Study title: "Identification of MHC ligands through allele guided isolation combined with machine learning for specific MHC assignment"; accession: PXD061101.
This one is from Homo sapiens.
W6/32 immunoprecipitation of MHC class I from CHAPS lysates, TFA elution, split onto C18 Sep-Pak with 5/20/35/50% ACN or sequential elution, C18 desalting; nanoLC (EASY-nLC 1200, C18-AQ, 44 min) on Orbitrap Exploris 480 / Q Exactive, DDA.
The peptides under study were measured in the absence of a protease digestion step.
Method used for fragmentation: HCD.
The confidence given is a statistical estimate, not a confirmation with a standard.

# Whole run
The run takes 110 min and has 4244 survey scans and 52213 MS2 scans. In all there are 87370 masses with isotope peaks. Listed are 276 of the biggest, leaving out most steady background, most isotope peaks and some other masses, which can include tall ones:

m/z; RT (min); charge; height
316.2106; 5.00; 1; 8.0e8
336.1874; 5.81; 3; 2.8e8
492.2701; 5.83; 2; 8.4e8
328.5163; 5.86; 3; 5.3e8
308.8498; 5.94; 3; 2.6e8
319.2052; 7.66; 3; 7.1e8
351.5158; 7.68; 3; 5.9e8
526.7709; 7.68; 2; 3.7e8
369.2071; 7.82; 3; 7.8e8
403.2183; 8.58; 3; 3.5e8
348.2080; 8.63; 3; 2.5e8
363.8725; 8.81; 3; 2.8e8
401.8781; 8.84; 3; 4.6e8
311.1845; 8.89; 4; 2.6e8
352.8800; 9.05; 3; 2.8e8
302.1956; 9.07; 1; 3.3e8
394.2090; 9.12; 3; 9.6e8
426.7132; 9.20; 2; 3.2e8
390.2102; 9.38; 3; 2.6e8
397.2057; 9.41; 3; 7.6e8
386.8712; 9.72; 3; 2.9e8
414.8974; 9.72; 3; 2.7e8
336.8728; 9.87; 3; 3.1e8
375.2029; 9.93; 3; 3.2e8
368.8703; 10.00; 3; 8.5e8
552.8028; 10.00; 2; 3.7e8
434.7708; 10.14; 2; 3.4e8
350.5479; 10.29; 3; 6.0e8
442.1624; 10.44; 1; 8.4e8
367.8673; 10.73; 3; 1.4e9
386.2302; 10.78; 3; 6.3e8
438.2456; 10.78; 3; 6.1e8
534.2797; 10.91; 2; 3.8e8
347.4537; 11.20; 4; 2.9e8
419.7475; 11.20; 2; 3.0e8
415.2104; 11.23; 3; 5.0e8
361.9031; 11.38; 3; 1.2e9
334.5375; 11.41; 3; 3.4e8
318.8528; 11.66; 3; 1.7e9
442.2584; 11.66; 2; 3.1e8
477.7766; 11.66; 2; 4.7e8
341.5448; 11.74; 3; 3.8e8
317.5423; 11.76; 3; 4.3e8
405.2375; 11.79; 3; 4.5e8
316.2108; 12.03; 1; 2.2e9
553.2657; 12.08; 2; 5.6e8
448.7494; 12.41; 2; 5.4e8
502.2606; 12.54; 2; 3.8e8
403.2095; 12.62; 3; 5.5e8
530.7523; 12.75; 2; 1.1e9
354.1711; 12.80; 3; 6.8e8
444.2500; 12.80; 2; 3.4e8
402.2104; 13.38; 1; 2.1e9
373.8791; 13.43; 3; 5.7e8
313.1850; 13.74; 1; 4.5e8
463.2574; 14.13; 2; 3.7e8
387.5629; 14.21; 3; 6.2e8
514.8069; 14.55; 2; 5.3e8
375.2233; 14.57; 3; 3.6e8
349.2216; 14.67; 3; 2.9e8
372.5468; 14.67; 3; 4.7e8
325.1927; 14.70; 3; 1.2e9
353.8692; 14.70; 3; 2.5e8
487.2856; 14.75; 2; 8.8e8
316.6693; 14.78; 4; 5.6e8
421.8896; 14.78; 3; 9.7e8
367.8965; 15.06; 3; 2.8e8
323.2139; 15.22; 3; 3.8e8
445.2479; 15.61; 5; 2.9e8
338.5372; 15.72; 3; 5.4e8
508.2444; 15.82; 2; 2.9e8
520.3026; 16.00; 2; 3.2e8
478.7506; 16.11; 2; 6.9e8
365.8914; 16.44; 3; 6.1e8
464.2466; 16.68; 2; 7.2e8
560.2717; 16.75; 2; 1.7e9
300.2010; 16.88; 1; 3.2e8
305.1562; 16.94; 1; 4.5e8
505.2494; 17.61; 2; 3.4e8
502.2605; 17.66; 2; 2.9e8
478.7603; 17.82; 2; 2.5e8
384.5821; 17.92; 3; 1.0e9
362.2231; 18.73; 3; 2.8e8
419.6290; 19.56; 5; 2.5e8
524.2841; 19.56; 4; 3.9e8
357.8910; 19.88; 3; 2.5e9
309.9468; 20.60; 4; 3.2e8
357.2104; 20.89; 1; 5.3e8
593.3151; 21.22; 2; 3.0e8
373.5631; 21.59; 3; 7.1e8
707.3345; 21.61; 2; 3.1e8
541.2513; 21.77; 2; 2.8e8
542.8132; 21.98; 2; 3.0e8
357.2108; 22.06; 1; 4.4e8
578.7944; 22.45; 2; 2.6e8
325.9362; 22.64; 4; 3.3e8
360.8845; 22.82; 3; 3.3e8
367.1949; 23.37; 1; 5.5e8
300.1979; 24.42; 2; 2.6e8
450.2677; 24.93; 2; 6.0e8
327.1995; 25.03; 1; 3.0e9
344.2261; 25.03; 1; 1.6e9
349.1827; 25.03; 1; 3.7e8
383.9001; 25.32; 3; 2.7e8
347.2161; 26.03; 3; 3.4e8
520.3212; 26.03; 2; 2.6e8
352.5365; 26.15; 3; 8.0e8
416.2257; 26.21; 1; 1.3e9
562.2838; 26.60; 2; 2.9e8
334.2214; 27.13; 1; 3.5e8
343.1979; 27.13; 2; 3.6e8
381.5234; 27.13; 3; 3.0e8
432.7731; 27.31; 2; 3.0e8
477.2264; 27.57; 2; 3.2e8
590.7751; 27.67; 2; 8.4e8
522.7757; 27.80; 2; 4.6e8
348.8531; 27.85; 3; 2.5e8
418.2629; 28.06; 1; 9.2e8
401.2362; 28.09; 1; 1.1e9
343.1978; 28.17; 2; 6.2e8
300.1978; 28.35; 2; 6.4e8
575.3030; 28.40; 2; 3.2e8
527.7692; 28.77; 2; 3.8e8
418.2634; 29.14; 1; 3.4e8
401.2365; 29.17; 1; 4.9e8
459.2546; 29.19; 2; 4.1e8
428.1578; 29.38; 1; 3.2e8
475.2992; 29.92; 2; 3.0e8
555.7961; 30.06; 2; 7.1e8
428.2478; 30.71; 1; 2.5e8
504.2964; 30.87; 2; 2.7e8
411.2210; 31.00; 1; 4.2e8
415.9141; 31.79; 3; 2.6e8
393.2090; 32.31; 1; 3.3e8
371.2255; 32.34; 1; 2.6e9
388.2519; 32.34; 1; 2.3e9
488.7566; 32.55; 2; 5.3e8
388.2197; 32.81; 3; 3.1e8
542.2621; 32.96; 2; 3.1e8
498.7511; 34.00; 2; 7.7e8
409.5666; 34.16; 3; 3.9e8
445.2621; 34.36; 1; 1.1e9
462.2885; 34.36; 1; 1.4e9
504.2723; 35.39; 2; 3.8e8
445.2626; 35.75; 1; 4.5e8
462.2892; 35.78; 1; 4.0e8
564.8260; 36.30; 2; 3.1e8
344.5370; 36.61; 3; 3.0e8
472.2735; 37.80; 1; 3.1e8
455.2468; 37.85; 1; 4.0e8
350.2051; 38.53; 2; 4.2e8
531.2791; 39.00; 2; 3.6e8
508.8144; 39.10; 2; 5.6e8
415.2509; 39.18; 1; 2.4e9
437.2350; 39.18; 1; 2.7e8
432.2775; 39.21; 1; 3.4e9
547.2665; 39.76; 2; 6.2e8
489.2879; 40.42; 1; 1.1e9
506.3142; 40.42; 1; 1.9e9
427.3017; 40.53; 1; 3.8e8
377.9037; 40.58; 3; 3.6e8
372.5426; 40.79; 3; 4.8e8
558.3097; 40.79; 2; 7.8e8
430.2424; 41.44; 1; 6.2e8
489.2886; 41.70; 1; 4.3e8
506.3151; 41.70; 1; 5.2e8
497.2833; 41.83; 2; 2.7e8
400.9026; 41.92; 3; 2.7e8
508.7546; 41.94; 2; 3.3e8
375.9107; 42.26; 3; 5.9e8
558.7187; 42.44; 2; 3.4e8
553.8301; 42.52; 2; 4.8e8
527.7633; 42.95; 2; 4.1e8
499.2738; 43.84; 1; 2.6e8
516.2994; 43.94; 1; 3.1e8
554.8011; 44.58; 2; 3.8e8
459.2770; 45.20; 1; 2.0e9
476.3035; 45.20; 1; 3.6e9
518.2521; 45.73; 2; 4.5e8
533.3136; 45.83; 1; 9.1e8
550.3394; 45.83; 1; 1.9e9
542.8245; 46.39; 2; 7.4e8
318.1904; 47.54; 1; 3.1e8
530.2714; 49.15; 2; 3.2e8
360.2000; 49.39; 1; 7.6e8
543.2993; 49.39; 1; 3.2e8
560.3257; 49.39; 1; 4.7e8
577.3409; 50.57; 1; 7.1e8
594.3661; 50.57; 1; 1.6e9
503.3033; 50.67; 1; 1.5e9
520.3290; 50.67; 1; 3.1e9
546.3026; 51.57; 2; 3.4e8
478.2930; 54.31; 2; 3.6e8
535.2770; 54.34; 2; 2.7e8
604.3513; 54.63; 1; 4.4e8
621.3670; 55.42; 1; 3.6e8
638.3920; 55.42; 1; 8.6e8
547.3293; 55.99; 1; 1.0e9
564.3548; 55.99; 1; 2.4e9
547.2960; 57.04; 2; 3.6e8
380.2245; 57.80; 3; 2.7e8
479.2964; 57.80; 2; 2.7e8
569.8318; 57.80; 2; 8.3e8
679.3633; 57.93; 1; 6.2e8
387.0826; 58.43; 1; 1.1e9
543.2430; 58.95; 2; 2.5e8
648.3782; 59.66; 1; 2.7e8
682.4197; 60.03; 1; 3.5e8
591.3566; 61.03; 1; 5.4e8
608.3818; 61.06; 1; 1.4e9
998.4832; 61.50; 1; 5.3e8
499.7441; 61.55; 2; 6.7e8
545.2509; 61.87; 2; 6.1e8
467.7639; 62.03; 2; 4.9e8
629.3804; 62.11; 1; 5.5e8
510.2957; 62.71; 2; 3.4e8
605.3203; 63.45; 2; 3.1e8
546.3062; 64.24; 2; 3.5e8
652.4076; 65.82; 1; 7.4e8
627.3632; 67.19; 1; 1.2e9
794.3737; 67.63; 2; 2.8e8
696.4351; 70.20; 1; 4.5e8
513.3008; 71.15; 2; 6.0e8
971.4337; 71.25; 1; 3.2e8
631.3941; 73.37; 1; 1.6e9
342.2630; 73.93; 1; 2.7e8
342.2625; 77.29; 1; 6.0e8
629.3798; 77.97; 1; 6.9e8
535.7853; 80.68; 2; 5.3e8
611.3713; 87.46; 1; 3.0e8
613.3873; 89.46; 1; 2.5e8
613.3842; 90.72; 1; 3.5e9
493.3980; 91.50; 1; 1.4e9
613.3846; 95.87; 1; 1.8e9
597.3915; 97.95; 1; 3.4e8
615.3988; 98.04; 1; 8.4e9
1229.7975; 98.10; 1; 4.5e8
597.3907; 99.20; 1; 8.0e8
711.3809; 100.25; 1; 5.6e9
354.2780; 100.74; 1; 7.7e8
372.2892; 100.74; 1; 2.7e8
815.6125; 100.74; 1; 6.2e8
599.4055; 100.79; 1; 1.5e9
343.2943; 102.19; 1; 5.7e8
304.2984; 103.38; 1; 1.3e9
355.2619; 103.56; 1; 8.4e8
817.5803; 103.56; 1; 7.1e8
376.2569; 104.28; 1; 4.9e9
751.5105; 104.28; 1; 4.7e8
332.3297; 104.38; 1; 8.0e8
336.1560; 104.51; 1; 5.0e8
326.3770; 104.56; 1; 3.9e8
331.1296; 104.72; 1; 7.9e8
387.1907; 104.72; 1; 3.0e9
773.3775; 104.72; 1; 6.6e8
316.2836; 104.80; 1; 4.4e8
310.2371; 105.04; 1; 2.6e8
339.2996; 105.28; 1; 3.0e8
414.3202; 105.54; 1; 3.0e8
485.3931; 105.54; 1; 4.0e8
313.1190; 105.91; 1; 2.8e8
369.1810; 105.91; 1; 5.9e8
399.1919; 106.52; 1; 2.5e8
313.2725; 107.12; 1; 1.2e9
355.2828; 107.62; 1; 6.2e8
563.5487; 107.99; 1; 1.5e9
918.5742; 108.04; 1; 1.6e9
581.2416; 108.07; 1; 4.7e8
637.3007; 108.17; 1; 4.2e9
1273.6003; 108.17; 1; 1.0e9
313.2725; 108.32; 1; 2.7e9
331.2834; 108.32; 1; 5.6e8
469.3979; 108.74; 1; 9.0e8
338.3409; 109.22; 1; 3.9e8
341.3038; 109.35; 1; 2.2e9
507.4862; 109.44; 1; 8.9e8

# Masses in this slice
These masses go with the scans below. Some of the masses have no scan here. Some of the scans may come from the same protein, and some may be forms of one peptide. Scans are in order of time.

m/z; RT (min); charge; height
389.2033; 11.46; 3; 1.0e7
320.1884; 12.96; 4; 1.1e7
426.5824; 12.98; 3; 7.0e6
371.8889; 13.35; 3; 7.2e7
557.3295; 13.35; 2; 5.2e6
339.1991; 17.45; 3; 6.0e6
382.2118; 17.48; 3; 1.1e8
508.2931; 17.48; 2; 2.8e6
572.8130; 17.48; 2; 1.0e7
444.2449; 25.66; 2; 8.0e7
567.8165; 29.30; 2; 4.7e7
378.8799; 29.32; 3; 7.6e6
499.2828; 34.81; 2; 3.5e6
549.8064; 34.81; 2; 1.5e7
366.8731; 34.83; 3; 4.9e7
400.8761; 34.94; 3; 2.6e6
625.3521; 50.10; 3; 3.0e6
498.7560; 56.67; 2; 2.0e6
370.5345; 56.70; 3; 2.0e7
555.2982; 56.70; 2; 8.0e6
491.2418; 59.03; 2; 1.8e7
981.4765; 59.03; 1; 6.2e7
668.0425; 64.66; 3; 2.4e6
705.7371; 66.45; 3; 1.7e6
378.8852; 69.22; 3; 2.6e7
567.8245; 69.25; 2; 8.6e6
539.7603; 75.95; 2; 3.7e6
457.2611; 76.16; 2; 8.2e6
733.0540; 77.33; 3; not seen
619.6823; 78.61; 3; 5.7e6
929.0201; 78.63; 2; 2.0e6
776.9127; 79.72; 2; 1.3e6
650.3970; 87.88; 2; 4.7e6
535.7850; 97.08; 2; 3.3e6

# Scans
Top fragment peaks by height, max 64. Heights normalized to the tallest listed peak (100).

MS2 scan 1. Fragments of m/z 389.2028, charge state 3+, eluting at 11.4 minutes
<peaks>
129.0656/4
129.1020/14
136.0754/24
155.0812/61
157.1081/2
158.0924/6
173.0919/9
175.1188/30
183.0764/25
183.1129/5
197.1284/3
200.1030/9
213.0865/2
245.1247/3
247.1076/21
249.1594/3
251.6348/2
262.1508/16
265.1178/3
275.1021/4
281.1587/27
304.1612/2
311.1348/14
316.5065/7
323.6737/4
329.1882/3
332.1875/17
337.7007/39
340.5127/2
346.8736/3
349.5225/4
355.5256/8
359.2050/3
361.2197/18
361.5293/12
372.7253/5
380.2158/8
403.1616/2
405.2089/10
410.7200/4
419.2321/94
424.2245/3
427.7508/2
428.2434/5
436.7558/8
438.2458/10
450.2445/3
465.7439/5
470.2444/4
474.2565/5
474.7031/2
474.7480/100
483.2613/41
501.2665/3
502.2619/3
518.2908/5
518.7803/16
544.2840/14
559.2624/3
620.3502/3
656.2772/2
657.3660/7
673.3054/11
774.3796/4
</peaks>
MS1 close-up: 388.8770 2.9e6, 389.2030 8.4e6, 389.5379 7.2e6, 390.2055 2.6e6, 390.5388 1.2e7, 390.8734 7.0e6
Leading candidate: EAQYIRTER
Confidence: 99%
Assigned peaks: y(1) (175.1188); y(2) (304.1612); y(3) (405.2089); y(4)++ (281.1587); y(5)++ (337.7007); y(6)++ (419.2321); y(7)++ (483.2613); y(8)++ (518.7803); y(1)-H2O (157.1081); y(1)-NH3 (158.0924); y(4)-NH3 (544.2840); y(5)-NH3 (657.3660); y(5)-NH3++ (329.1882); y(6)-NH3++ (410.7200); y(7)-H2O++ (474.2565); y(7)-NH3++ (474.7480); b(2)-H2O (183.0764); b(3)-H2O (311.1348); a(2) (173.0919); int(AQ) (200.1030); immonium Y (136.0754)

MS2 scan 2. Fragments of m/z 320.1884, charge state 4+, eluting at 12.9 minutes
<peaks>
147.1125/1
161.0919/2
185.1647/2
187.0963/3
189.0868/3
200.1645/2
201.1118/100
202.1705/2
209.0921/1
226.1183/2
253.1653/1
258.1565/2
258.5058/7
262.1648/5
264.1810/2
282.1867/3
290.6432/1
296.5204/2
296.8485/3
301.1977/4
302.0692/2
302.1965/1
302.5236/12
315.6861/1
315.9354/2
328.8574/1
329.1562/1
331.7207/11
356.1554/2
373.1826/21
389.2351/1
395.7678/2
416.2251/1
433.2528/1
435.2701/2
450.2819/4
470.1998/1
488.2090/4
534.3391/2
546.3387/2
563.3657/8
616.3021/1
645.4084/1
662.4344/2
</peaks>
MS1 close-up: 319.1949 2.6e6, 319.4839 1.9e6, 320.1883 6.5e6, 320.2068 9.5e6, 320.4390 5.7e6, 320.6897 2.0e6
Leading candidate: RTDDKVIRFK
Confidence: 99%
Assigned peaks: y(1) (147.1125); y(3) (450.2819); y(4) (563.3657); y(4)++ (282.1867); y(5) (662.4344); y(5)++ (331.7207); y(6)++ (395.7678); y(6)+++ (264.1810); y(7)+++ (302.5236); b(2) (258.1565); b(3) (373.1826); b(3)++ (187.0963); b(4) (488.2090); b(5) (616.3021); b(8)+++ (328.8574); y(3)-NH3 (433.2528); y(4)-NH3 (546.3387); y(5)-NH3 (645.4084); b(3)-NH3 (356.1554); b(4)-H2O (470.1998); prec-H2O++++ (315.6861); prec-NH3++++ (315.9354)

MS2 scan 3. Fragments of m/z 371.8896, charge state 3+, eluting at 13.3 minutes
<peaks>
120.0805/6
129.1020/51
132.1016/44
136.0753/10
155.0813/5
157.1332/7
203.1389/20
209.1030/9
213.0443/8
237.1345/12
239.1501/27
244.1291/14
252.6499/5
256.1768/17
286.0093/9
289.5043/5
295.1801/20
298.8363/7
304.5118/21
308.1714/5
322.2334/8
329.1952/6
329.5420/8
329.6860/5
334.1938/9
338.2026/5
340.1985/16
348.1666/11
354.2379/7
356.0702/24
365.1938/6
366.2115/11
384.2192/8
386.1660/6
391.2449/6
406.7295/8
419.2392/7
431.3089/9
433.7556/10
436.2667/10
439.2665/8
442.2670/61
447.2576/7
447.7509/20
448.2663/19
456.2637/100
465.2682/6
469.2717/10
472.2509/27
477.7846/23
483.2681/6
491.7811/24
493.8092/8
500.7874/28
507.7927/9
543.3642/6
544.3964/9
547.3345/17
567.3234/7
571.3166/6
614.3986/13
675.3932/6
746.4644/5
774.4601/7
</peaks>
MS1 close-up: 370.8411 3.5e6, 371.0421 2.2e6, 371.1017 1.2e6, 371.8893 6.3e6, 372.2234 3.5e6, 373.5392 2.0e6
Leading candidate: VRYKQVHAL
Confidence: 99%
Assigned peaks: y(1) (132.1016); y(2) (203.1389); y(3) (340.1985); y(4) (439.2665); y(5) (567.3234); y(8)++ (507.7927); b(2) (256.1768); b(3) (419.2392); b(4) (547.3345); b(5) (675.3932); b(5)++ (338.2026); b(6) (774.4601); b(7)++ (456.2637); b(8)++ (491.7811); b(2)-NH3 (239.1501); b(2)-NH3++ (120.0805); b(5)-H2O++ (329.1952); b(5)-NH3++ (329.6860); b(7)-H2O++ (447.2576); b(7)-NH3++ (447.7509); b(8)-NH3++ (483.2681); a(3) (391.2449); a(6) (746.4644); prec-NH3+++ (366.2115); int(HA) (209.1030); int(VH) (237.1345); int(VHA) (308.1714); int(QVH) (365.1938); int(RYK) (448.2663); immonium Y (136.0753)

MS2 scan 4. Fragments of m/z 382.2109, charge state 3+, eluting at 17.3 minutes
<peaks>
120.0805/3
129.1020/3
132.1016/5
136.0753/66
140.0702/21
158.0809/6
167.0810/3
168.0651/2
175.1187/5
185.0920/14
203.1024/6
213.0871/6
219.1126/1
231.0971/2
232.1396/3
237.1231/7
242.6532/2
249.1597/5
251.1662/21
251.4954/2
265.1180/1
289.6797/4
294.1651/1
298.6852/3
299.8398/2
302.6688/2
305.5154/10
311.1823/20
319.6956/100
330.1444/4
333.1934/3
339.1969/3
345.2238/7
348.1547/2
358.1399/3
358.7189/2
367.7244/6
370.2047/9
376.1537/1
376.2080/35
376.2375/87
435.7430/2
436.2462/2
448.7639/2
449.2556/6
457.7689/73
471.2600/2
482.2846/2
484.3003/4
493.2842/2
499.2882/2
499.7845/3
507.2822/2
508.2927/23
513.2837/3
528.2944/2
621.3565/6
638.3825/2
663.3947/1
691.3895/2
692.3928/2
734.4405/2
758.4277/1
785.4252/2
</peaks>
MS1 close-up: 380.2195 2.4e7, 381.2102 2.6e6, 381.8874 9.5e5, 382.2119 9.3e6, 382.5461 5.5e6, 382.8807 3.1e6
Leading candidate: ETYLHRIGR
Confidence: 99%
Assigned peaks: y(1) (175.1187); y(2) (232.1396); y(3) (345.2238); y(4)++ (251.1662); y(5) (638.3825); y(5)++ (319.6956); y(6)++ (376.2375); y(7)++ (457.7689); y(7)+++ (305.5154); y(8)++ (508.2927); y(8)+++ (339.1969); b(2) (231.0971); y(4)-NH3 (484.3003); y(4)-NH3++ (242.6532); y(5)-NH3 (621.3565); y(5)-NH3++ (311.1823); y(6)-NH3 (734.4405); y(6)-NH3++ (367.7244); y(7)-NH3++ (449.2556); y(8)-H2O++ (499.2882); y(8)-NH3++ (499.7845); b(2)-H2O (213.0871); b(3)-H2O (376.1537); a(2) (203.1024); prec-H2O+++ (376.2080); int(TY-CO) (237.1231); int(TY) (265.1180); int(HR) (294.1651); immonium Y (136.0753)

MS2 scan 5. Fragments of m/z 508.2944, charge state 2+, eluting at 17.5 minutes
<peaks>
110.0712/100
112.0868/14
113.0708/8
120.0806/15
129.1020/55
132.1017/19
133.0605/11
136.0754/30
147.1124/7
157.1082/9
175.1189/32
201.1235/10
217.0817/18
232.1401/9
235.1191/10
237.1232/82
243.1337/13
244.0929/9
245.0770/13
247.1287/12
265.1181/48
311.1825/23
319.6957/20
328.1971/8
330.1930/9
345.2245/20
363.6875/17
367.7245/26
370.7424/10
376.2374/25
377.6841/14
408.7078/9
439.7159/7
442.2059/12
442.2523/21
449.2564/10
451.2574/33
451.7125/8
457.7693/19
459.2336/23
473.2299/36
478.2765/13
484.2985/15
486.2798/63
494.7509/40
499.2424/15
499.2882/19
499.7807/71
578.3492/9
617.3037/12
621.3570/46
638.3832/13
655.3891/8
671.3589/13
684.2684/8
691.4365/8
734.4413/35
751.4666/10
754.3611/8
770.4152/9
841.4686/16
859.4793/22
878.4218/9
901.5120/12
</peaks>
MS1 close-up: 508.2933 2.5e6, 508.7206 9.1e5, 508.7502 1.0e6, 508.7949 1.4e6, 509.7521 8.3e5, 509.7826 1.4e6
Relative to scan 4, the neutral mass is about 129.04 Da lighter. Recurring here: scan 4's y(1), y(2), y(3), y(5), y(5)++, y(6)++ and y(7)++.
Leading candidate: TYLHRIGR
Confidence: 85%
Next best: TYLHRVAR (prob. 5%)
The evidence is split between these peptides.
Assigned peaks under the best match: y(1) (175.1189); y(2) (232.1401); y(3) (345.2245); y(5) (638.3832); y(5)++ (319.6957); y(6) (751.4666); y(6)++ (376.2374); y(7)++ (457.7693); b(2) (265.1181); b(5) (671.3589); b(7) (841.4686); y(1)-H2O (157.1082); y(3)-NH3 (328.1971); y(4)-NH3 (484.2985); y(5)-NH3 (621.3570); y(5)-NH3++ (311.1825); y(6)-NH3 (734.4413); y(6)-NH3++ (367.7245); y(7)-NH3++ (449.2564); a(2) (237.1232); prec-H2O++ (499.2882); prec-NH3++ (499.7807); immonium H (110.0712); immonium R-NH3 (112.0868); immonium Y (136.0754)

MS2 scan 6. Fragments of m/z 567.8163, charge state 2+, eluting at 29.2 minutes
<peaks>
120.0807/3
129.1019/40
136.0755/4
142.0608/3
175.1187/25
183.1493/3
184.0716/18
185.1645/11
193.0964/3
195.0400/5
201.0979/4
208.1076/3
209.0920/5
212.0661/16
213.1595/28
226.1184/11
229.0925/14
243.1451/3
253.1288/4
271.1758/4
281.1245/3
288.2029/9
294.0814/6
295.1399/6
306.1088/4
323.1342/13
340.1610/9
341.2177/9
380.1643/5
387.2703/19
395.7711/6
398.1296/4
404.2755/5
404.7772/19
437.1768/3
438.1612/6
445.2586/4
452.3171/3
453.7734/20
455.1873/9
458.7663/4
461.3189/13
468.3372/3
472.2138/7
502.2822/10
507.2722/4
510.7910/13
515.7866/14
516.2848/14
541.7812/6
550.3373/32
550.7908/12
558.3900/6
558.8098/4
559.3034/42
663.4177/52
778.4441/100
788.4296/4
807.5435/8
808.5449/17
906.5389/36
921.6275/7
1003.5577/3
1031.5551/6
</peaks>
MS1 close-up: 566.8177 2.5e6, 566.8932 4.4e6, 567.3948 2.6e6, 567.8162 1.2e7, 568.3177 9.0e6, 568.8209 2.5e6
Leading candidate: NNKDLYVLR
Confidence: 99%
Assigned peaks: y(1) (175.1187); y(2) (288.2029); y(3) (387.2703); y(4) (550.3373); y(5) (663.4177); y(6) (778.4441); y(7) (906.5389); y(7)++ (453.7734); y(8)++ (510.7910); b(2) (229.0925); b(4) (472.2138); y(2)-NH3 (271.1758); y(7)-NH3++ (445.2586); y(8)-NH3 (1003.5577); y(8)-NH3++ (502.2822); b(2)-NH3 (212.0661); b(3)-NH3 (340.1610); b(4)-NH3 (455.1873); a(2) (201.0979); prec-H2O++ (558.8098); prec-NH3++ (559.3034); int(VL-CO) (185.1645); int(VL) (213.1595); int(NK) (243.1451); immonium Y (136.0755)

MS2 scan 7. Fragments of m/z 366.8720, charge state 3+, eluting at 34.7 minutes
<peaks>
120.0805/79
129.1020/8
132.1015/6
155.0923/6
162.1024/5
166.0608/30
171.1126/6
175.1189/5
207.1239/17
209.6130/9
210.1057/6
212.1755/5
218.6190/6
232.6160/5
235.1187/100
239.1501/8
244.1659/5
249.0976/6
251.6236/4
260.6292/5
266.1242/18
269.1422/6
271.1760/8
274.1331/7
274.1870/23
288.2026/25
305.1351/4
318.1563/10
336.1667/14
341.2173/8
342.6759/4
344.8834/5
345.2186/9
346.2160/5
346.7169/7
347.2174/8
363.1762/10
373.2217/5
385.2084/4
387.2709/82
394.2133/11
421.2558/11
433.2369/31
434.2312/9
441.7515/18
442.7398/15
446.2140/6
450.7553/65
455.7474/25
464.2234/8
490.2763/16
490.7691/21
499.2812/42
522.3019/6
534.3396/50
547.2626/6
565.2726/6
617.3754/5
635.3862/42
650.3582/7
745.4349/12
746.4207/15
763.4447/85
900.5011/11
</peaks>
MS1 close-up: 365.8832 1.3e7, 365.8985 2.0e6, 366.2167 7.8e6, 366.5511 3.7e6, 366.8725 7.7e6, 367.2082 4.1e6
Leading candidate: TPHQTFVRL
Confidence: 99%
Assigned peaks: y(1) (132.1015); y(2) (288.2026); y(3) (387.2709); y(4) (534.3396); y(5) (635.3862); y(6) (763.4447); y(7) (900.5011); y(7)++ (450.7553); y(8)++ (499.2812); b(3) (336.1667); b(4) (464.2234); b(4)++ (232.6160); b(5) (565.2726); y(2)-NH3 (271.1760); y(5)-H2O (617.3754); y(6)-H2O (745.4349); y(6)-NH3 (746.4207); y(6)-H2O++ (373.2217); y(7)-H2O++ (441.7515); y(8)-H2O++ (490.2763); y(8)-NH3++ (490.7691); b(3)-H2O (318.1563); b(4)-H2O (446.2140); b(5)-H2O (547.2626); b(5)-H2O++ (274.1331); a(2) (171.1126); int(PH-CO) (207.1239); int(PH) (235.1187); int(HQ) (266.1242); int(PHQ) (363.1762); immonium F (120.0805)

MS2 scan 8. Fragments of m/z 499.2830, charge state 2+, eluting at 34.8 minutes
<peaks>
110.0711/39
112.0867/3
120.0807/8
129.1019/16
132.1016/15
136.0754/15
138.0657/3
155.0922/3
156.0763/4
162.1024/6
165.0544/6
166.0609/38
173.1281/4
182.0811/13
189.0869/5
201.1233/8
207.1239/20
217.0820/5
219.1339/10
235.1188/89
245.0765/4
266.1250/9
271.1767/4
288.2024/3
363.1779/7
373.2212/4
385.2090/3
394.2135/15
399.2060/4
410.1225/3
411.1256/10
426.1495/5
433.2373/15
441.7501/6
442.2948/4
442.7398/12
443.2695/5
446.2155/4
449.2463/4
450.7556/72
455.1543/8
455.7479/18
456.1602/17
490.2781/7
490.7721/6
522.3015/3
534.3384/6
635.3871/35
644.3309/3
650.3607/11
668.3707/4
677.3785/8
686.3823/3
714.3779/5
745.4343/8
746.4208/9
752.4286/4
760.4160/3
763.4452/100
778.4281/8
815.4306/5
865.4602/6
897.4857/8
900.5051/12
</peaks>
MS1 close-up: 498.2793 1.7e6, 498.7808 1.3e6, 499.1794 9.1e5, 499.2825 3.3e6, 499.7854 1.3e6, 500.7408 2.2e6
Against scan 7, the neutral mass is about 101.04 Da lighter. The peaks in common include that scan's y(1), y(2), y(4), y(5), y(6), y(7) and y(7)++. Moved by the same mass: scan 7's b(3) to 235.1188 (b(2) here), b(4) to 363.1779 (b(3) here).
Leading candidate: PHQTFVRL
Confidence: 95%
Assigned peaks: y(1) (132.1016); y(2) (288.2024); y(4) (534.3384); y(5) (635.3871); y(6) (763.4452); y(7) (900.5051); y(7)++ (450.7556); b(2) (235.1188); b(3) (363.1779); y(2)-NH3 (271.1767); y(6)-H2O (745.4343); y(6)-NH3 (746.4208); y(6)-H2O++ (373.2212); y(7)-H2O++ (441.7501); b(4)-H2O (446.2155); a(2) (207.1239); prec-H2O++ (490.2781); prec-NH3++ (490.7721); int(HQ) (266.1250); immonium H (110.0711); immonium R-NH3 (112.0867); immonium F (120.0807)

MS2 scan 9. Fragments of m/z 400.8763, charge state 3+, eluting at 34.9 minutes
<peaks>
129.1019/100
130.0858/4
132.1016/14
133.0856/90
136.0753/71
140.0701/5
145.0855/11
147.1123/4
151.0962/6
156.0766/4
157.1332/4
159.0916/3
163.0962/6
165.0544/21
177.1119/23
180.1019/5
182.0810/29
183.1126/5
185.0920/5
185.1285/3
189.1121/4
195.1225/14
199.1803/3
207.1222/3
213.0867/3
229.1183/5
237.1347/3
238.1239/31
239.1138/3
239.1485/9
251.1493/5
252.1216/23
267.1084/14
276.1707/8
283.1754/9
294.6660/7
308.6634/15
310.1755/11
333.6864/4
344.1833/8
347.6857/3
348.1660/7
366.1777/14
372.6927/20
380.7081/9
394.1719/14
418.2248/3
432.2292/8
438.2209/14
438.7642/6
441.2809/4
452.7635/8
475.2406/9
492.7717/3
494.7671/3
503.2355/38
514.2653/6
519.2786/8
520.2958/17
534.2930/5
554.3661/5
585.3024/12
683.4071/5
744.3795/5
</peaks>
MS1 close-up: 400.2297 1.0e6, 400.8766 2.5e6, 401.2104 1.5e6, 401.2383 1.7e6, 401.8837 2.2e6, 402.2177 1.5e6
Leading candidate: HEVHLAGFKY
Confidence: 99%
Assigned peaks: y(1) (182.0810); y(2) (310.1755); y(4) (514.2653); y(5) (585.3024); y(7)++ (418.2248); b(2) (267.1084); b(3) (366.1777); b(4) (503.2355); b(4)++ (252.1216); b(5)++ (308.6634); b(6)++ (344.1833); b(7) (744.3795); b(7)++ (372.6927); b(3)-H2O (348.1660); a(2) (239.1138); a(4) (475.2406); immonium Y (136.0753)

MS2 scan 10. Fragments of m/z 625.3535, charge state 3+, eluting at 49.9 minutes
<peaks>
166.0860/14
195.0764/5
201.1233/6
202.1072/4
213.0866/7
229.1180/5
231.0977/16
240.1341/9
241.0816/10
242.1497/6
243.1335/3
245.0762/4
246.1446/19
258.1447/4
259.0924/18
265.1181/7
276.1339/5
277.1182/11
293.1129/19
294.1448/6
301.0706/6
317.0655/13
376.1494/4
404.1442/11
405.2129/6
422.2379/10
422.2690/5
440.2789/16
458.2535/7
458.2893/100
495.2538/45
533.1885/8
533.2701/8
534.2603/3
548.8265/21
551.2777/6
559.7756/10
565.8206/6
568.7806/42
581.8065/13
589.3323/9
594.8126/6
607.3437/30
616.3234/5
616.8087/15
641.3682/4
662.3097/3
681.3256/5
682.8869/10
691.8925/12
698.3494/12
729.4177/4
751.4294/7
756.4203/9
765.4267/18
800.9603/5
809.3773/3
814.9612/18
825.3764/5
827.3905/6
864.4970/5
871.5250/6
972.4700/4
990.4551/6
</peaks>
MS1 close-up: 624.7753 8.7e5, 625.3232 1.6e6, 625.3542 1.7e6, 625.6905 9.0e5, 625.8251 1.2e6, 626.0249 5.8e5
Leading candidate: LQKKEIHLYQTFVVQ
Confidence: 90%
Assigned peaks: y(2) (246.1446); b(2) (242.1497); b(10)++ (641.3682); b(11)++ (691.8925); b(12)++ (765.4267); b(13)++ (814.9612); b(14)++ (864.4970); y(2)-NH3 (229.1180); b(11)-H2O++ (682.8869); b(12)-H2O++ (756.4203)

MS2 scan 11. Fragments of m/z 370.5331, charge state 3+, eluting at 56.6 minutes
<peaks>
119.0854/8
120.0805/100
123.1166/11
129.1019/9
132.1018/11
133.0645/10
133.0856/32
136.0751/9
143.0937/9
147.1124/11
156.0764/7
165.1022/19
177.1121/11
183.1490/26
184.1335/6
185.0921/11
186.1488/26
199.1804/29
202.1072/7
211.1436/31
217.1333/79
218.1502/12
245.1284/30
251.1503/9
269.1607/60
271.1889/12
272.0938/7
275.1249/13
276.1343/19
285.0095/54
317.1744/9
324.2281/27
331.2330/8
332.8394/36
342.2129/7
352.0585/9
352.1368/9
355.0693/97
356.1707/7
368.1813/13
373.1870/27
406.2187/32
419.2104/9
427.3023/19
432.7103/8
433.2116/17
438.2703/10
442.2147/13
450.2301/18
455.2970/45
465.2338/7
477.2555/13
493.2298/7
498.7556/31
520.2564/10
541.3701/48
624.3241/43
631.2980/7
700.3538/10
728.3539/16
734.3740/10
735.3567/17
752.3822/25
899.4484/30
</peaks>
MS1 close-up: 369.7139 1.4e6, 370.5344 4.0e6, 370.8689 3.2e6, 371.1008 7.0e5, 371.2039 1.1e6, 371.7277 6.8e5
Leading candidate: LPFQFAHHL
Confidence: 99%
Assigned peaks: y(1) (132.1018); y(2) (269.1607); y(3) (406.2187); y(4) (477.2555); y(5) (624.3241); y(6) (752.3822); y(7) (899.4484); y(7)++ (450.2301); y(8)++ (498.7556); y(8)+++ (332.8394); b(2) (211.1436); y(2)-H2O (251.1503); y(6)-NH3 (735.3567); y(6)-NH3++ (368.1813); a(2) (183.1490); int(FAH) (356.1707); int(PFQ) (373.1870); int(FAHH) (493.2298); int(PFQF) (520.2564); int(PFQFAH) (728.3539); immonium F (120.0805)

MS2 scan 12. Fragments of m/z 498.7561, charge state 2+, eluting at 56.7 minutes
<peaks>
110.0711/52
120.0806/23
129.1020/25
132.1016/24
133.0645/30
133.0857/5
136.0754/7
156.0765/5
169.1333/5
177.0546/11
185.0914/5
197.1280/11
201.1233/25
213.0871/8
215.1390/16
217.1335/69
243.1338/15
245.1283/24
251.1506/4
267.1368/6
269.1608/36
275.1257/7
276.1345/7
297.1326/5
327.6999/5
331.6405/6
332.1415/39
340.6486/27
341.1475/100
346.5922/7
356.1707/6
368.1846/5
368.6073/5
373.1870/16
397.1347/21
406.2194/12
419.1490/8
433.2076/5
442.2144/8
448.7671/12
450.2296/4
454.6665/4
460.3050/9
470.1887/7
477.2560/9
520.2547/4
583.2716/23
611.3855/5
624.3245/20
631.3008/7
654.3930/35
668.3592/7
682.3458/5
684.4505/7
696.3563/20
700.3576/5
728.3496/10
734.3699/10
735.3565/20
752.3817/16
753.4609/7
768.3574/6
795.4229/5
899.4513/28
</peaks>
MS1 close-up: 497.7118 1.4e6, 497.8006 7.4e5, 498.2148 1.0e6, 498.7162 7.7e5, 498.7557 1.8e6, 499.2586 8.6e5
Against scan 11, the neutral mass is about 113.08 Da lighter. Shared peaks include scan 11's y(1), y(2), y(3), y(4), y(5), y(6), y(7) and y(7)++.
Leading candidate: PFQFAHHL
Confidence: 99%
Assigned peaks: y(1) (132.1016); y(2) (269.1608); y(3) (406.2194); y(4) (477.2560); y(5) (624.3245); y(6) (752.3817); y(7) (899.4513); y(7)++ (450.2296); b(2) (245.1283); b(3) (373.1870); b(4) (520.2547); b(6) (728.3496); b(7)++ (433.2076); y(2)-H2O (251.1506); y(6)-NH3 (735.3565); y(6)-NH3++ (368.1846); a(2) (217.1335); a(6) (700.3576); int(FAH) (356.1707); immonium H (110.0711); immonium F (120.0806)

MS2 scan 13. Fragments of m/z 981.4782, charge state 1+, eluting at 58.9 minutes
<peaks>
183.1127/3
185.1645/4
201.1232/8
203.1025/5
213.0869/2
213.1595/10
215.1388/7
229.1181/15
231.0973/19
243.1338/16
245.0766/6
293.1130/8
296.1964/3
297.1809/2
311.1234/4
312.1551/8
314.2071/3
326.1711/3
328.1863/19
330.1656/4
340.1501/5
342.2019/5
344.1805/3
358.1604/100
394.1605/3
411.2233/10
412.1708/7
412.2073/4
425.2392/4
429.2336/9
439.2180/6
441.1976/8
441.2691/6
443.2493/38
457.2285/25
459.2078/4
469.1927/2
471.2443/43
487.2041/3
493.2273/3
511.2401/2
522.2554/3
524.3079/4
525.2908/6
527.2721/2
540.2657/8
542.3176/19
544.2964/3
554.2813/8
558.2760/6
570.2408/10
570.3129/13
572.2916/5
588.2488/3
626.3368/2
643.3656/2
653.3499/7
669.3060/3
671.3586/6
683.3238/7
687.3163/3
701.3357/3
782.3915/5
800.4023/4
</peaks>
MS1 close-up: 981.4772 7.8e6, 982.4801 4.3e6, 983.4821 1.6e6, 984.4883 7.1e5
Leading candidate: LEDLVTEY
Confidence: 95%
Assigned peaks: y(2) (311.1234); y(3) (412.1708); y(4) (511.2401); b(2) (243.1338); b(3) (358.1604); b(4) (471.2443); b(5) (570.3129); b(6) (671.3586); b(7) (800.4023); y(2)-H2O (293.1130); y(3)-H2O (394.1605); y(4)-H2O (493.2273); b(6)-H2O (653.3499); b(7)-H2O (782.3915); a(2) (215.1388); a(3) (330.1656); a(4) (443.2493); a(5) (542.3176); a(6) (643.3656); int(LVT-H2O) (296.1964); int(LVT) (314.2071); int(DLV) (328.1863); int(DLVT) (429.2336); int(EDLV) (457.2285)

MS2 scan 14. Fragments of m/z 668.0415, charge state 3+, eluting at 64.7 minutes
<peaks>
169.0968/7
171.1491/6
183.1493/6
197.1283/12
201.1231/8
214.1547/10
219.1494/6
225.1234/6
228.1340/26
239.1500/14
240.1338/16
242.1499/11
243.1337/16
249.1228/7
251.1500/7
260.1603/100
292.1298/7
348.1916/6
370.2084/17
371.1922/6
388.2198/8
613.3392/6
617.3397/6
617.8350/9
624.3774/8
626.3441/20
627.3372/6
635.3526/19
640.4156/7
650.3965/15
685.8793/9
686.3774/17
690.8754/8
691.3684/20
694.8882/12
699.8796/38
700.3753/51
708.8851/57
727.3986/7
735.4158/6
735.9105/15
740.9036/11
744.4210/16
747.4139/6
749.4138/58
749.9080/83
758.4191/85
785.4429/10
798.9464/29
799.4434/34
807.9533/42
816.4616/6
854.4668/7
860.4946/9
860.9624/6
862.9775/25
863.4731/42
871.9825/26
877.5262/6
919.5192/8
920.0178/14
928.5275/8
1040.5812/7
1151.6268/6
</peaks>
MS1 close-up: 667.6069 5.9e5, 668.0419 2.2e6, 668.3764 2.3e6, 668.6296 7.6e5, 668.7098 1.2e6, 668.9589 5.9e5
Leading candidate: QKKEIHLYQTFVVQLQ
Confidence: 99%
Assigned peaks: y(2) (260.1603); y(3) (388.2198); b(7) (877.5262); b(8) (1040.5812); b(10)++ (635.3526); b(11)++ (708.8851); b(12)++ (758.4191); b(13)++ (807.9533); b(14)++ (871.9825); b(15)++ (928.5275); y(2)-H2O (242.1499); y(2)-NH3 (243.1337); y(3)-H2O (370.2084); y(3)-NH3 (371.1922); y(7)-H2O (816.4616); y(12)-H2O++ (735.9105); b(2)-H2O (239.1500); b(2)-NH3 (240.1338); b(6)-NH3 (747.4139); b(7)-NH3 (860.4946); b(9)-NH3 (1151.6268); b(10)-H2O++ (626.3441); b(11)-H2O++ (699.8796); b(11)-NH3++ (700.3753); b(12)-H2O++ (749.4138); b(12)-NH3++ (749.9080); b(13)-H2O++ (798.9464); b(13)-NH3++ (799.4434); b(14)-H2O++ (862.9775); b(14)-NH3++ (863.4731); b(15)-H2O++ (919.5192); b(15)-NH3++ (920.0178); int(VQ) (228.1340); int(TF) (249.1228); int(IH) (251.1500); int(YQ) (292.1298); int(TFV) (348.1916)

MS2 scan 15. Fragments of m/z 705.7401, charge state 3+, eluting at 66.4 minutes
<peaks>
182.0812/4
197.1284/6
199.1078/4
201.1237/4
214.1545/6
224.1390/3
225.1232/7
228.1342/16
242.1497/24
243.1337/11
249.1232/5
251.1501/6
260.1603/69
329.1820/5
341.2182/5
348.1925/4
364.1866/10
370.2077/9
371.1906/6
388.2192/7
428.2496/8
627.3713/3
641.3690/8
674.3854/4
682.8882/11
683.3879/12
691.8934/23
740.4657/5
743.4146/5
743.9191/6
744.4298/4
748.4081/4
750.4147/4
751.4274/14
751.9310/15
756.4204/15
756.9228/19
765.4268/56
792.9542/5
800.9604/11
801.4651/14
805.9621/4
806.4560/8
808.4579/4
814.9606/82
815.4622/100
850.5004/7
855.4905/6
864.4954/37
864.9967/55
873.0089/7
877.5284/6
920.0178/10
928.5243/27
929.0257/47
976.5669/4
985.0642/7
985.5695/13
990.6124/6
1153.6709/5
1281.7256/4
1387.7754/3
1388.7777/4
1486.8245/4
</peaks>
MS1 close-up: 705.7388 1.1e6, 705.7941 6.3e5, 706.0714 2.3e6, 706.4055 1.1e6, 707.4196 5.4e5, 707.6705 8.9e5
Against scan 14, the neutral mass is about 113.10 Da heavier. Shared peaks include that scan's y(2) and y(3). Moved by the same mass, divided by the ion's charge: scan 14's b(7) to 990.6124 (b(8) here), b(8) to 1153.6709 (b(9) here), b(10)++ to 691.8934 (b(11)++ here), b(11)++ to 765.4268 (b(12)++ here), b(12)++ to 814.9606 (b(13)++ here).
Leading candidate: LQKKEIHLYQTFVVQLQ
Confidence: 90%
Assigned peaks: y(2) (260.1603); y(3) (388.2192); b(2) (242.1497); b(6) (740.4657); b(7) (877.5284); b(8) (990.6124); b(9) (1153.6709); b(10) (1281.7256); b(10)++ (641.3690); b(11)++ (691.8934); b(12)++ (765.4268); b(13)++ (814.9606); b(14)++ (864.4954); b(15)++ (928.5243); b(16)++ (985.0642); y(2)-NH3 (243.1337); y(3)-H2O (370.2077); y(3)-NH3 (371.1906); b(2)-H2O (224.1390); b(2)-NH3 (225.1232); b(11)-H2O++ (682.8882); b(12)-H2O++ (756.4204); b(13)-H2O++ (805.9621); b(14)-H2O++ (855.4905); b(15)-NH3++ (920.0178); a(2) (214.1545); int(VQ) (228.1342); int(TF) (249.1232); int(IH) (251.1501); int(VQL) (341.2182); int(TFV) (348.1925); b(11)-H2O++ isotope (683.3879); b(12)-H2O++ isotope (756.9228); b(13)++ isotope (815.4622); b(14)++ isotope (864.9967); b(15)++ isotope (929.0257); b(16)++ isotope (985.5695)

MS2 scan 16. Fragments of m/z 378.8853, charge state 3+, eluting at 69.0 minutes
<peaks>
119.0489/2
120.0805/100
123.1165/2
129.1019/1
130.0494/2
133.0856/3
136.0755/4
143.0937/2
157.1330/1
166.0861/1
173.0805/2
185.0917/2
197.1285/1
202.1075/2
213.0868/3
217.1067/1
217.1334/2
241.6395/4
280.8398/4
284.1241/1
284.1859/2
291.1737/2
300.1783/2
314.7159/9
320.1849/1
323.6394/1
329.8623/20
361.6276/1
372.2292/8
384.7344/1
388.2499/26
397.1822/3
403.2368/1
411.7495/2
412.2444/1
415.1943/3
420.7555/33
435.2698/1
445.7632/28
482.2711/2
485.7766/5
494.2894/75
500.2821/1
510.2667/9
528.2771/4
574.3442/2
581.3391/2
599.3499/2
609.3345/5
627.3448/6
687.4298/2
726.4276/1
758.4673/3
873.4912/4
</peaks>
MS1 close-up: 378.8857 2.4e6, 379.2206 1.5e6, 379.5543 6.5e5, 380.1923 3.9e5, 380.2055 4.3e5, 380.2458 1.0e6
Leading candidate: FPDAIRLRF
Confidence: 99%
Assigned peaks: y(1) (166.0861); y(3) (435.2698); y(6)++ (388.2499); y(7)++ (445.7632); y(8)++ (494.2894); y(8)+++ (329.8623); y(4)-NH3 (574.3442); y(5)-NH3 (687.4298); y(6)-NH3 (758.4673); y(7)-NH3 (873.4912); y(8)-NH3++ (485.7766); a(2) (217.1334); int(PD-CO) (185.0917); int(PD) (213.0868); int(PDA) (284.1241); immonium F (120.0805)

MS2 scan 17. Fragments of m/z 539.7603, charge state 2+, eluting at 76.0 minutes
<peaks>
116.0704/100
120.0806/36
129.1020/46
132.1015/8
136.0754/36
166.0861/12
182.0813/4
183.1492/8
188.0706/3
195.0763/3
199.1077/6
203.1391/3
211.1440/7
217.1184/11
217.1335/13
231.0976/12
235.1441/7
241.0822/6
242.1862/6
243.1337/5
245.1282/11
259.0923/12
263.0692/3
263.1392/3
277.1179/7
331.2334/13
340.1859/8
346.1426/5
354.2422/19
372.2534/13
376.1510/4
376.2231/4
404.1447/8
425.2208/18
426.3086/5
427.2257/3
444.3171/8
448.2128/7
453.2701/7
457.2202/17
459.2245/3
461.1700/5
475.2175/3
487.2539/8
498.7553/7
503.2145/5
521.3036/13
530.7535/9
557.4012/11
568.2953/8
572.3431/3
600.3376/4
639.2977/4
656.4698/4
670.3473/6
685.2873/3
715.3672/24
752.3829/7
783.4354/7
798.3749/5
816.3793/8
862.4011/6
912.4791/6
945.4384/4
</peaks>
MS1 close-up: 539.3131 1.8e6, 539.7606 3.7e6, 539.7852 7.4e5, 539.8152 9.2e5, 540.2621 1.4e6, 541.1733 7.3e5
Leading candidate: FPLELDM[+15.9949]TP
Confidence: 98%
Assigned peaks: y(1) (116.0704); y(2) (217.1184); b(2) (245.1282); b(4) (487.2539); b(5) (600.3376); b(6) (715.3672); b(7) (862.4011); y(2)-H2O (199.1077); y(3)-H2O (346.1426); y(4)-H2O (461.1700); y(7)-H2O (816.3793); b(8)-H2O (945.4384); a(2) (217.1335); a(5) (572.3431); prec-H2O++ (530.7535); int(PLE) (340.1859); int(LDM[+15.9949]) (376.1510); int(PLEL) (453.2701); int(PLELD) (568.2953); immonium F (120.0806)
Probable co-eluting peptide: EEYVLLKAL, 2+, precursor 539.31. Ions: y(1) (132.1015); y(2) (203.1391); b(2) (259.0923); y(3) (331.2334); y(4) (444.3171); y(5) (557.4012); y(6) (656.4698)

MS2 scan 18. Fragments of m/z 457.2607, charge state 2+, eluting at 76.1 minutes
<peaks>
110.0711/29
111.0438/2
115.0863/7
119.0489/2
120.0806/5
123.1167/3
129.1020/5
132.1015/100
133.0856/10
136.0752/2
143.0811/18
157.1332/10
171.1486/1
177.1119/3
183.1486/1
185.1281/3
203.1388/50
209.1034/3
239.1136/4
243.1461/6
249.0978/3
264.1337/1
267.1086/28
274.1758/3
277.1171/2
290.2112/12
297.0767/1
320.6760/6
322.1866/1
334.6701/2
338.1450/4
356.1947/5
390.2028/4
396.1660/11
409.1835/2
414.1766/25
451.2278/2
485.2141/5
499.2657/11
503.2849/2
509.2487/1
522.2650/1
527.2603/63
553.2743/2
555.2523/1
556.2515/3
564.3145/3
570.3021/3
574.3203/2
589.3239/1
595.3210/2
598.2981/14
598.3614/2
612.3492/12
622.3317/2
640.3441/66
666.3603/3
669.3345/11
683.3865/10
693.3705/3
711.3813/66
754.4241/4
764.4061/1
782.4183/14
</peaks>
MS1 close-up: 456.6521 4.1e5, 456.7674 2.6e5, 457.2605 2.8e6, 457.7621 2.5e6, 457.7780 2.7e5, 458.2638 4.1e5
Leading candidate: HEFLIAAL
Confidence: 99%
Assigned peaks: y(1) (132.1015); y(2) (203.1388); y(3) (274.1758); b(2) (267.1086); b(3) (414.1766); b(4) (527.2603); b(4)++ (264.1337); b(5) (640.3441); b(5)++ (320.6760); b(6) (711.3813); b(6)++ (356.1947); b(7) (782.4183); y(2)-H2O (185.1281); b(2)-H2O (249.0978); b(3)-H2O (396.1660); b(4)-H2O (509.2487); b(5)-H2O (622.3317); b(6)-H2O (693.3705); b(7)-H2O (764.4061); a(2) (239.1136); a(4) (499.2657); a(5) (612.3492); a(6) (683.3865); a(7) (754.4241); int(AA-CO) (115.0863); int(AA) (143.0811); int(EF) (277.1171); int(EFL) (390.2028); int(EFLI) (503.2849); immonium H (110.0711); immonium F (120.0806)

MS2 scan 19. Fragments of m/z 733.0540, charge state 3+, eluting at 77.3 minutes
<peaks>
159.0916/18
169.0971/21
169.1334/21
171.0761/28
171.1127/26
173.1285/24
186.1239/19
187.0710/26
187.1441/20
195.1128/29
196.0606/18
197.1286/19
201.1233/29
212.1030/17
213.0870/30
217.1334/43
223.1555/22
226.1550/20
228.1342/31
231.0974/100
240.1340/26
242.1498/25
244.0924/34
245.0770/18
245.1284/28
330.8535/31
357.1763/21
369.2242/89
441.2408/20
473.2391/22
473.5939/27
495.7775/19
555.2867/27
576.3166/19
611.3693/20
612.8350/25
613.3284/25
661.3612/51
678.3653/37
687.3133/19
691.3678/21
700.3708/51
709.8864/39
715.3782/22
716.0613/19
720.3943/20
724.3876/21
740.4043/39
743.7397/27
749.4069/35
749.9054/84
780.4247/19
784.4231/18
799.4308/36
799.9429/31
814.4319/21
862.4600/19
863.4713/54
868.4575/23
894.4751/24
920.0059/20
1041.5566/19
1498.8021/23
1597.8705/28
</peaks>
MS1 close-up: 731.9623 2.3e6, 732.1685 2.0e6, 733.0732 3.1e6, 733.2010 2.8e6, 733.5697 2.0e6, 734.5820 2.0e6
Leading candidate: [-17.0265]-QKKEIHLYQTFVVQLQDP
Confidence: 90%
Assigned peaks: y(2) (231.0974); b(2) (240.1340); b(9)++ (576.3166); b(11)++ (700.3708); b(12) (1498.8021); b(12)++ (749.9054); b(13) (1597.8705); b(14)++ (863.4713); b(15)++ (920.0059); b(17)++ (1041.5566); y(2)-H2O (213.0870); y(7)-H2O (780.4247); b(11)-H2O++ (691.3678); int(LQD) (357.1763)

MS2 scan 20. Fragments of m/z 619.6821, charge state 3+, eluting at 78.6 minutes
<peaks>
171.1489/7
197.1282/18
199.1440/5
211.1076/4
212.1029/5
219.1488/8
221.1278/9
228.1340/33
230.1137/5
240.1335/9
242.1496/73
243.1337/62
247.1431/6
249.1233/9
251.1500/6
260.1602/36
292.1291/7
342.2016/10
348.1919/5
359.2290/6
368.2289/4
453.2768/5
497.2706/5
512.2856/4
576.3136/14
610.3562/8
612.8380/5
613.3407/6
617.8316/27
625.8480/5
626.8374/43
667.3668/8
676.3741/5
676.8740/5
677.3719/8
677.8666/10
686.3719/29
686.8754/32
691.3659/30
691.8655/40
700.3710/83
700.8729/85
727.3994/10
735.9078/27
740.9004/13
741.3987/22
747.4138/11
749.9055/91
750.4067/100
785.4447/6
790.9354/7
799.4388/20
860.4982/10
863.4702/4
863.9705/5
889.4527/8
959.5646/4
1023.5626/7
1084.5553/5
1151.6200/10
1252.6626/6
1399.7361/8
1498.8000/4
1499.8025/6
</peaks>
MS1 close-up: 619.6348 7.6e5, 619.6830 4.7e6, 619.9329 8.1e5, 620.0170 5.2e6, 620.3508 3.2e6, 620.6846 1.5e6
Compared with scan 19, the neutral mass is about 340.12 Da lighter. Recurring here: scan 19's b(2), b(9)++, b(11)++, b(12), b(12)++ and b(14)++.
Leading candidate: [-17.0265]-QKKEIHLYQTFVVQL
Confidence: 99%
Assigned peaks: y(2) (260.1602); y(3) (359.2290); b(2) (240.1335); b(3) (368.2289); b(4) (497.2706); b(5) (610.3562); b(6) (747.4138); b(7) (860.4982); b(8) (1023.5626); b(8)++ (512.2856); b(9) (1151.6200); b(9)++ (576.3136); b(10) (1252.6626); b(10)++ (626.8374); b(11) (1399.7361); b(11)++ (700.3710); b(12) (1498.8000); b(12)++ (749.9055); b(13)++ (799.4388); b(14)++ (863.4702); y(2)-H2O (242.1496); y(2)-NH3 (243.1337); y(3)-NH3 (342.2016); b(10)-H2O++ (617.8316); b(11)-H2O++ (691.3659); b(12)-H2O++ (740.9004); b(12)-NH3++ (741.3987); int(VV-CO) (171.1489); int(VV) (199.1440); int(QT-H2O) (212.1029); int(FV-CO) (219.1488); int(TF-CO) (221.1278); int(VQ) (228.1340); int(QT) (230.1137); int(FV) (247.1431); int(TF) (249.1233); int(IH) (251.1500); int(YQ) (292.1291); int(TFV) (348.1919); b(11)-H2O++ isotope (691.8655); b(11)++ isotope (700.8729); b(12)++ isotope (750.4067); b(14)++ isotope (863.9705); b(12) isotope (1499.8025)

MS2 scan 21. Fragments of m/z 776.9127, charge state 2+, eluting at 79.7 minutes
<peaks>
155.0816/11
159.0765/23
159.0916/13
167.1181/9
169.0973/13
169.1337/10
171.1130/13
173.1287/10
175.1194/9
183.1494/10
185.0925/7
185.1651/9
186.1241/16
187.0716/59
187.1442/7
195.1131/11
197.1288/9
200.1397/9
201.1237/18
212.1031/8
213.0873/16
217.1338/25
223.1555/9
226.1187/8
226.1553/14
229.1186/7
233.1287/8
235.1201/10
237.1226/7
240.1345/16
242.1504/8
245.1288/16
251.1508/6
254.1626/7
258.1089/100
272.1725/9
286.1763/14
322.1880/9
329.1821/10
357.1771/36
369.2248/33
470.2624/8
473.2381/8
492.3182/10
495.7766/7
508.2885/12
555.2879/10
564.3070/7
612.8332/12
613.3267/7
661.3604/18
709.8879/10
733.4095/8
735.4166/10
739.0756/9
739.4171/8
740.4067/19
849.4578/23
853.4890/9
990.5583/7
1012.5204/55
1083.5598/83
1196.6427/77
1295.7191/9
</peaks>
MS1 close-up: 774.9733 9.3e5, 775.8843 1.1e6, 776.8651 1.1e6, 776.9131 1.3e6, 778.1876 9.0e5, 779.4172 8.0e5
Leading candidate: DAAVLAYNNLSVFR
Confidence: 99%
Assigned peaks: y(1) (175.1194); y(2) (322.1880); y(4) (508.2885); y(6) (735.4166); y(7) (849.4578); y(8) (1012.5204); y(9) (1083.5598); y(10) (1196.6427); y(11) (1295.7191); b(2) (187.0716); b(3) (258.1089); b(4) (357.1771); b(5) (470.2624); a(2) (159.0765); a(4) (329.1821); int(AV) (171.1130); int(LS-CO) (173.1287); int(LS) (201.1237); int(AAV) (242.1504)

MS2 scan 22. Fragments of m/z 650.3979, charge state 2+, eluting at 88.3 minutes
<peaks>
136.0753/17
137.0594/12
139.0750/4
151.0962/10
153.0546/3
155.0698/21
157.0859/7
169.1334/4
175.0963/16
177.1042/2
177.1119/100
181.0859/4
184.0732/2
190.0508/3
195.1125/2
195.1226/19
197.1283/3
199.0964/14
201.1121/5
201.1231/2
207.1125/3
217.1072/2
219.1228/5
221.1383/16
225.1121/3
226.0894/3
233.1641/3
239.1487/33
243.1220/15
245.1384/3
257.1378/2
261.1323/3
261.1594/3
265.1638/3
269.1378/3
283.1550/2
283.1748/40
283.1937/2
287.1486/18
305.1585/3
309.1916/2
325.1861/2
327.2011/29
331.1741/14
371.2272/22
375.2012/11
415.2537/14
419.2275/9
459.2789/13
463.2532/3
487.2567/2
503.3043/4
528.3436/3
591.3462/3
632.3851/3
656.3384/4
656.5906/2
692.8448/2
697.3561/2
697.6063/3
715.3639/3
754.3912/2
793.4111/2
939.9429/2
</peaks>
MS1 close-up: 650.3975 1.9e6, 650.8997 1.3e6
Leading candidate: unknown

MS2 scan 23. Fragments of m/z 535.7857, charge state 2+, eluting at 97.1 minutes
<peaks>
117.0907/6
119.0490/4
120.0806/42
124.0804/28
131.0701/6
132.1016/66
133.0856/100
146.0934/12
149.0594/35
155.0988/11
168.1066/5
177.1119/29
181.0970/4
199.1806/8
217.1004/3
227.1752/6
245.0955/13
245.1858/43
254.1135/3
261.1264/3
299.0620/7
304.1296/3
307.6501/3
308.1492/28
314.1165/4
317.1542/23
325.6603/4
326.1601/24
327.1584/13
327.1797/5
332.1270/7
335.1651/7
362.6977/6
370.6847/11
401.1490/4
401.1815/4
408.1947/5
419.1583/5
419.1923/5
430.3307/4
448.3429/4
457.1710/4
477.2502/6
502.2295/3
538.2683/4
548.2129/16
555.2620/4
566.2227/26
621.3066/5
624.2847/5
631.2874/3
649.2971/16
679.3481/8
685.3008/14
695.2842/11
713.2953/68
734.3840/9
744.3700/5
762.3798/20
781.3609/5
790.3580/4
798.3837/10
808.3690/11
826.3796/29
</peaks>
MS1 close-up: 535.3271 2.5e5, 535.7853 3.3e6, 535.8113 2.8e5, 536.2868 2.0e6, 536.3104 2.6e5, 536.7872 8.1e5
Leading candidate: M[+15.9949]PSSFFLLL
Confidence: 90%
Assigned peaks: y(1) (132.1016); y(2) (245.1858); b(2) (245.0955); b(3) (332.1270); b(4) (419.1583); b(5) (566.2227); b(6) (713.2953); b(7) (826.3796); y(2)-H2O (227.1752); b(2)-CH4SO (181.0970); b(3)-H2O (314.1165); b(4)-H2O (401.1490); b(5)-CH4SO (502.2295); b(5)-H2O (548.2129); b(6)-CH4SO (649.2971); b(6)-H2O (695.2842); b(7)-CH4SO (762.3798); b(7)-H2O (808.3690); a(2) (217.1004); a(3) (304.1296); a(6) (685.3008); a(7) (798.3837); int(PSSF) (419.1923); int(PSSFFL) (679.3481); immonium F (120.0806)

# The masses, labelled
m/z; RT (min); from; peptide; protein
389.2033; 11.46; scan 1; EAQYIRTER; PCMTD1
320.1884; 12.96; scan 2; RTDDKVIRFK; FAM120A
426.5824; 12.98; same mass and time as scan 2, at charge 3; RTDDKVIRFK; FAM120A
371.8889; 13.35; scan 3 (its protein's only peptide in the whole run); VRYKQVHAL; DRAM2 (rests on one peptide)
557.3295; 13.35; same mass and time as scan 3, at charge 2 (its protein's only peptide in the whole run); VRYKQVHAL; DRAM2 (rests on one peptide)
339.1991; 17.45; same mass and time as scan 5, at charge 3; TYLHRIGR; DDX19A (or a close relative)
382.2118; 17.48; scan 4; ETYLHRIGR; DDX19A (or a close relative)
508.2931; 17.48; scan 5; TYLHRIGR; DDX19A (or a close relative)
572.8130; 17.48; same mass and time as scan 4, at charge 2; ETYLHRIGR; DDX19A (or a close relative)
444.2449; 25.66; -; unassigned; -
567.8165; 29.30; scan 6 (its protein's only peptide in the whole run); NNKDLYVLR; PSMF1 (rests on one peptide)
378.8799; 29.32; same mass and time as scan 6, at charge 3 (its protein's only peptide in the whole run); NNKDLYVLR; PSMF1 (rests on one peptide)
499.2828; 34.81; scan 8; PHQTFVRL; RPN2
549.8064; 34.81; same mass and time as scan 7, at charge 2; TPHQTFVRL; RPN2
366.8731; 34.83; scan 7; TPHQTFVRL; RPN2
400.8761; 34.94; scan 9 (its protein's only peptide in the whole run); HEVHLAGFKY; ST3GAL6 (rests on one peptide)
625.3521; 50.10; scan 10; LQKKEIHLYQTFVVQ; IL2RG
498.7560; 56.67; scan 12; PFQFAHHL; YTHDC2
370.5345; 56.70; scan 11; LPFQFAHHL; YTHDC2
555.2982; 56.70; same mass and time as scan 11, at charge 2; LPFQFAHHL; YTHDC2
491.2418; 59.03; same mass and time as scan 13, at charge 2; LEDLVTEY; IL2RG
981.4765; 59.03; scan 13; LEDLVTEY; IL2RG
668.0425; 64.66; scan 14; QKKEIHLYQTFVVQLQ; IL2RG
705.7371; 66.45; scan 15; LQKKEIHLYQTFVVQLQ; IL2RG
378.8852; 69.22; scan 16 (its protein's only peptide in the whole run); FPDAIRLRF; BFAR (rests on one peptide)
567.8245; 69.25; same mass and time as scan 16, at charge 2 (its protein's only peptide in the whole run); FPDAIRLRF; BFAR (rests on one peptide)
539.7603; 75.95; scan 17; FPLELDM[+15.9949]TP; USP22 (or a close relative)
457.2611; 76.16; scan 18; HEFLIAAL; USP22 (or a close relative)
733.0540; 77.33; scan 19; [-17.0265]-QKKEIHLYQTFVVQLQDP; IL2RG
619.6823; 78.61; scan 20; [-17.0265]-QKKEIHLYQTFVVQL; IL2RG
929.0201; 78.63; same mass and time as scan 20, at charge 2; [-17.0265]-QKKEIHLYQTFVVQL; IL2RG
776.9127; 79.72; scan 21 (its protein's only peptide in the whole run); DAAVLAYNNLSVFR; PM20D2 (rests on one peptide)
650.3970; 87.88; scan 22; unassigned; -
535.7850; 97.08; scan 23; M[+15.9949]PSSFFLLL; TIPRL

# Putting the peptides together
- Scans 4 and 5: 2 peptides of ATP-dependent RNA helicase DDX19A (DDX19A, Q9NUU7). These scans cover residues 420-428 of its 478 residues. Each could also come from a close relative.
- Scans 7 and 8: 2 peptides of Dolichyl-diphosphooligosaccharide--protein glycosyltransferase subunit 2 (RPN2, P04844). These scans cover residues 430-438 of its 631 residues.
- Scans 10, 13, 14, 15, 19 and 20: 6 peptides of Cytokine receptor common subunit gamma (IL2RG, P31785). These scans cover residues 117-135 and 296-303 of its 369 residues.
- Scans 11 and 12: 2 peptides of 3'-5' RNA helicase YTHDC2 (YTHDC2, Q9H6S0). These scans cover residues 1379-1387 of its 1430 residues.
- Scans 17 and 18: 2 peptides of Ubiquitin carboxyl-terminal hydrolase 22 (USP22, Q9UPT9). These scans cover residues 264-271 and 428-436 of its 525 residues. Each could also come from a close relative.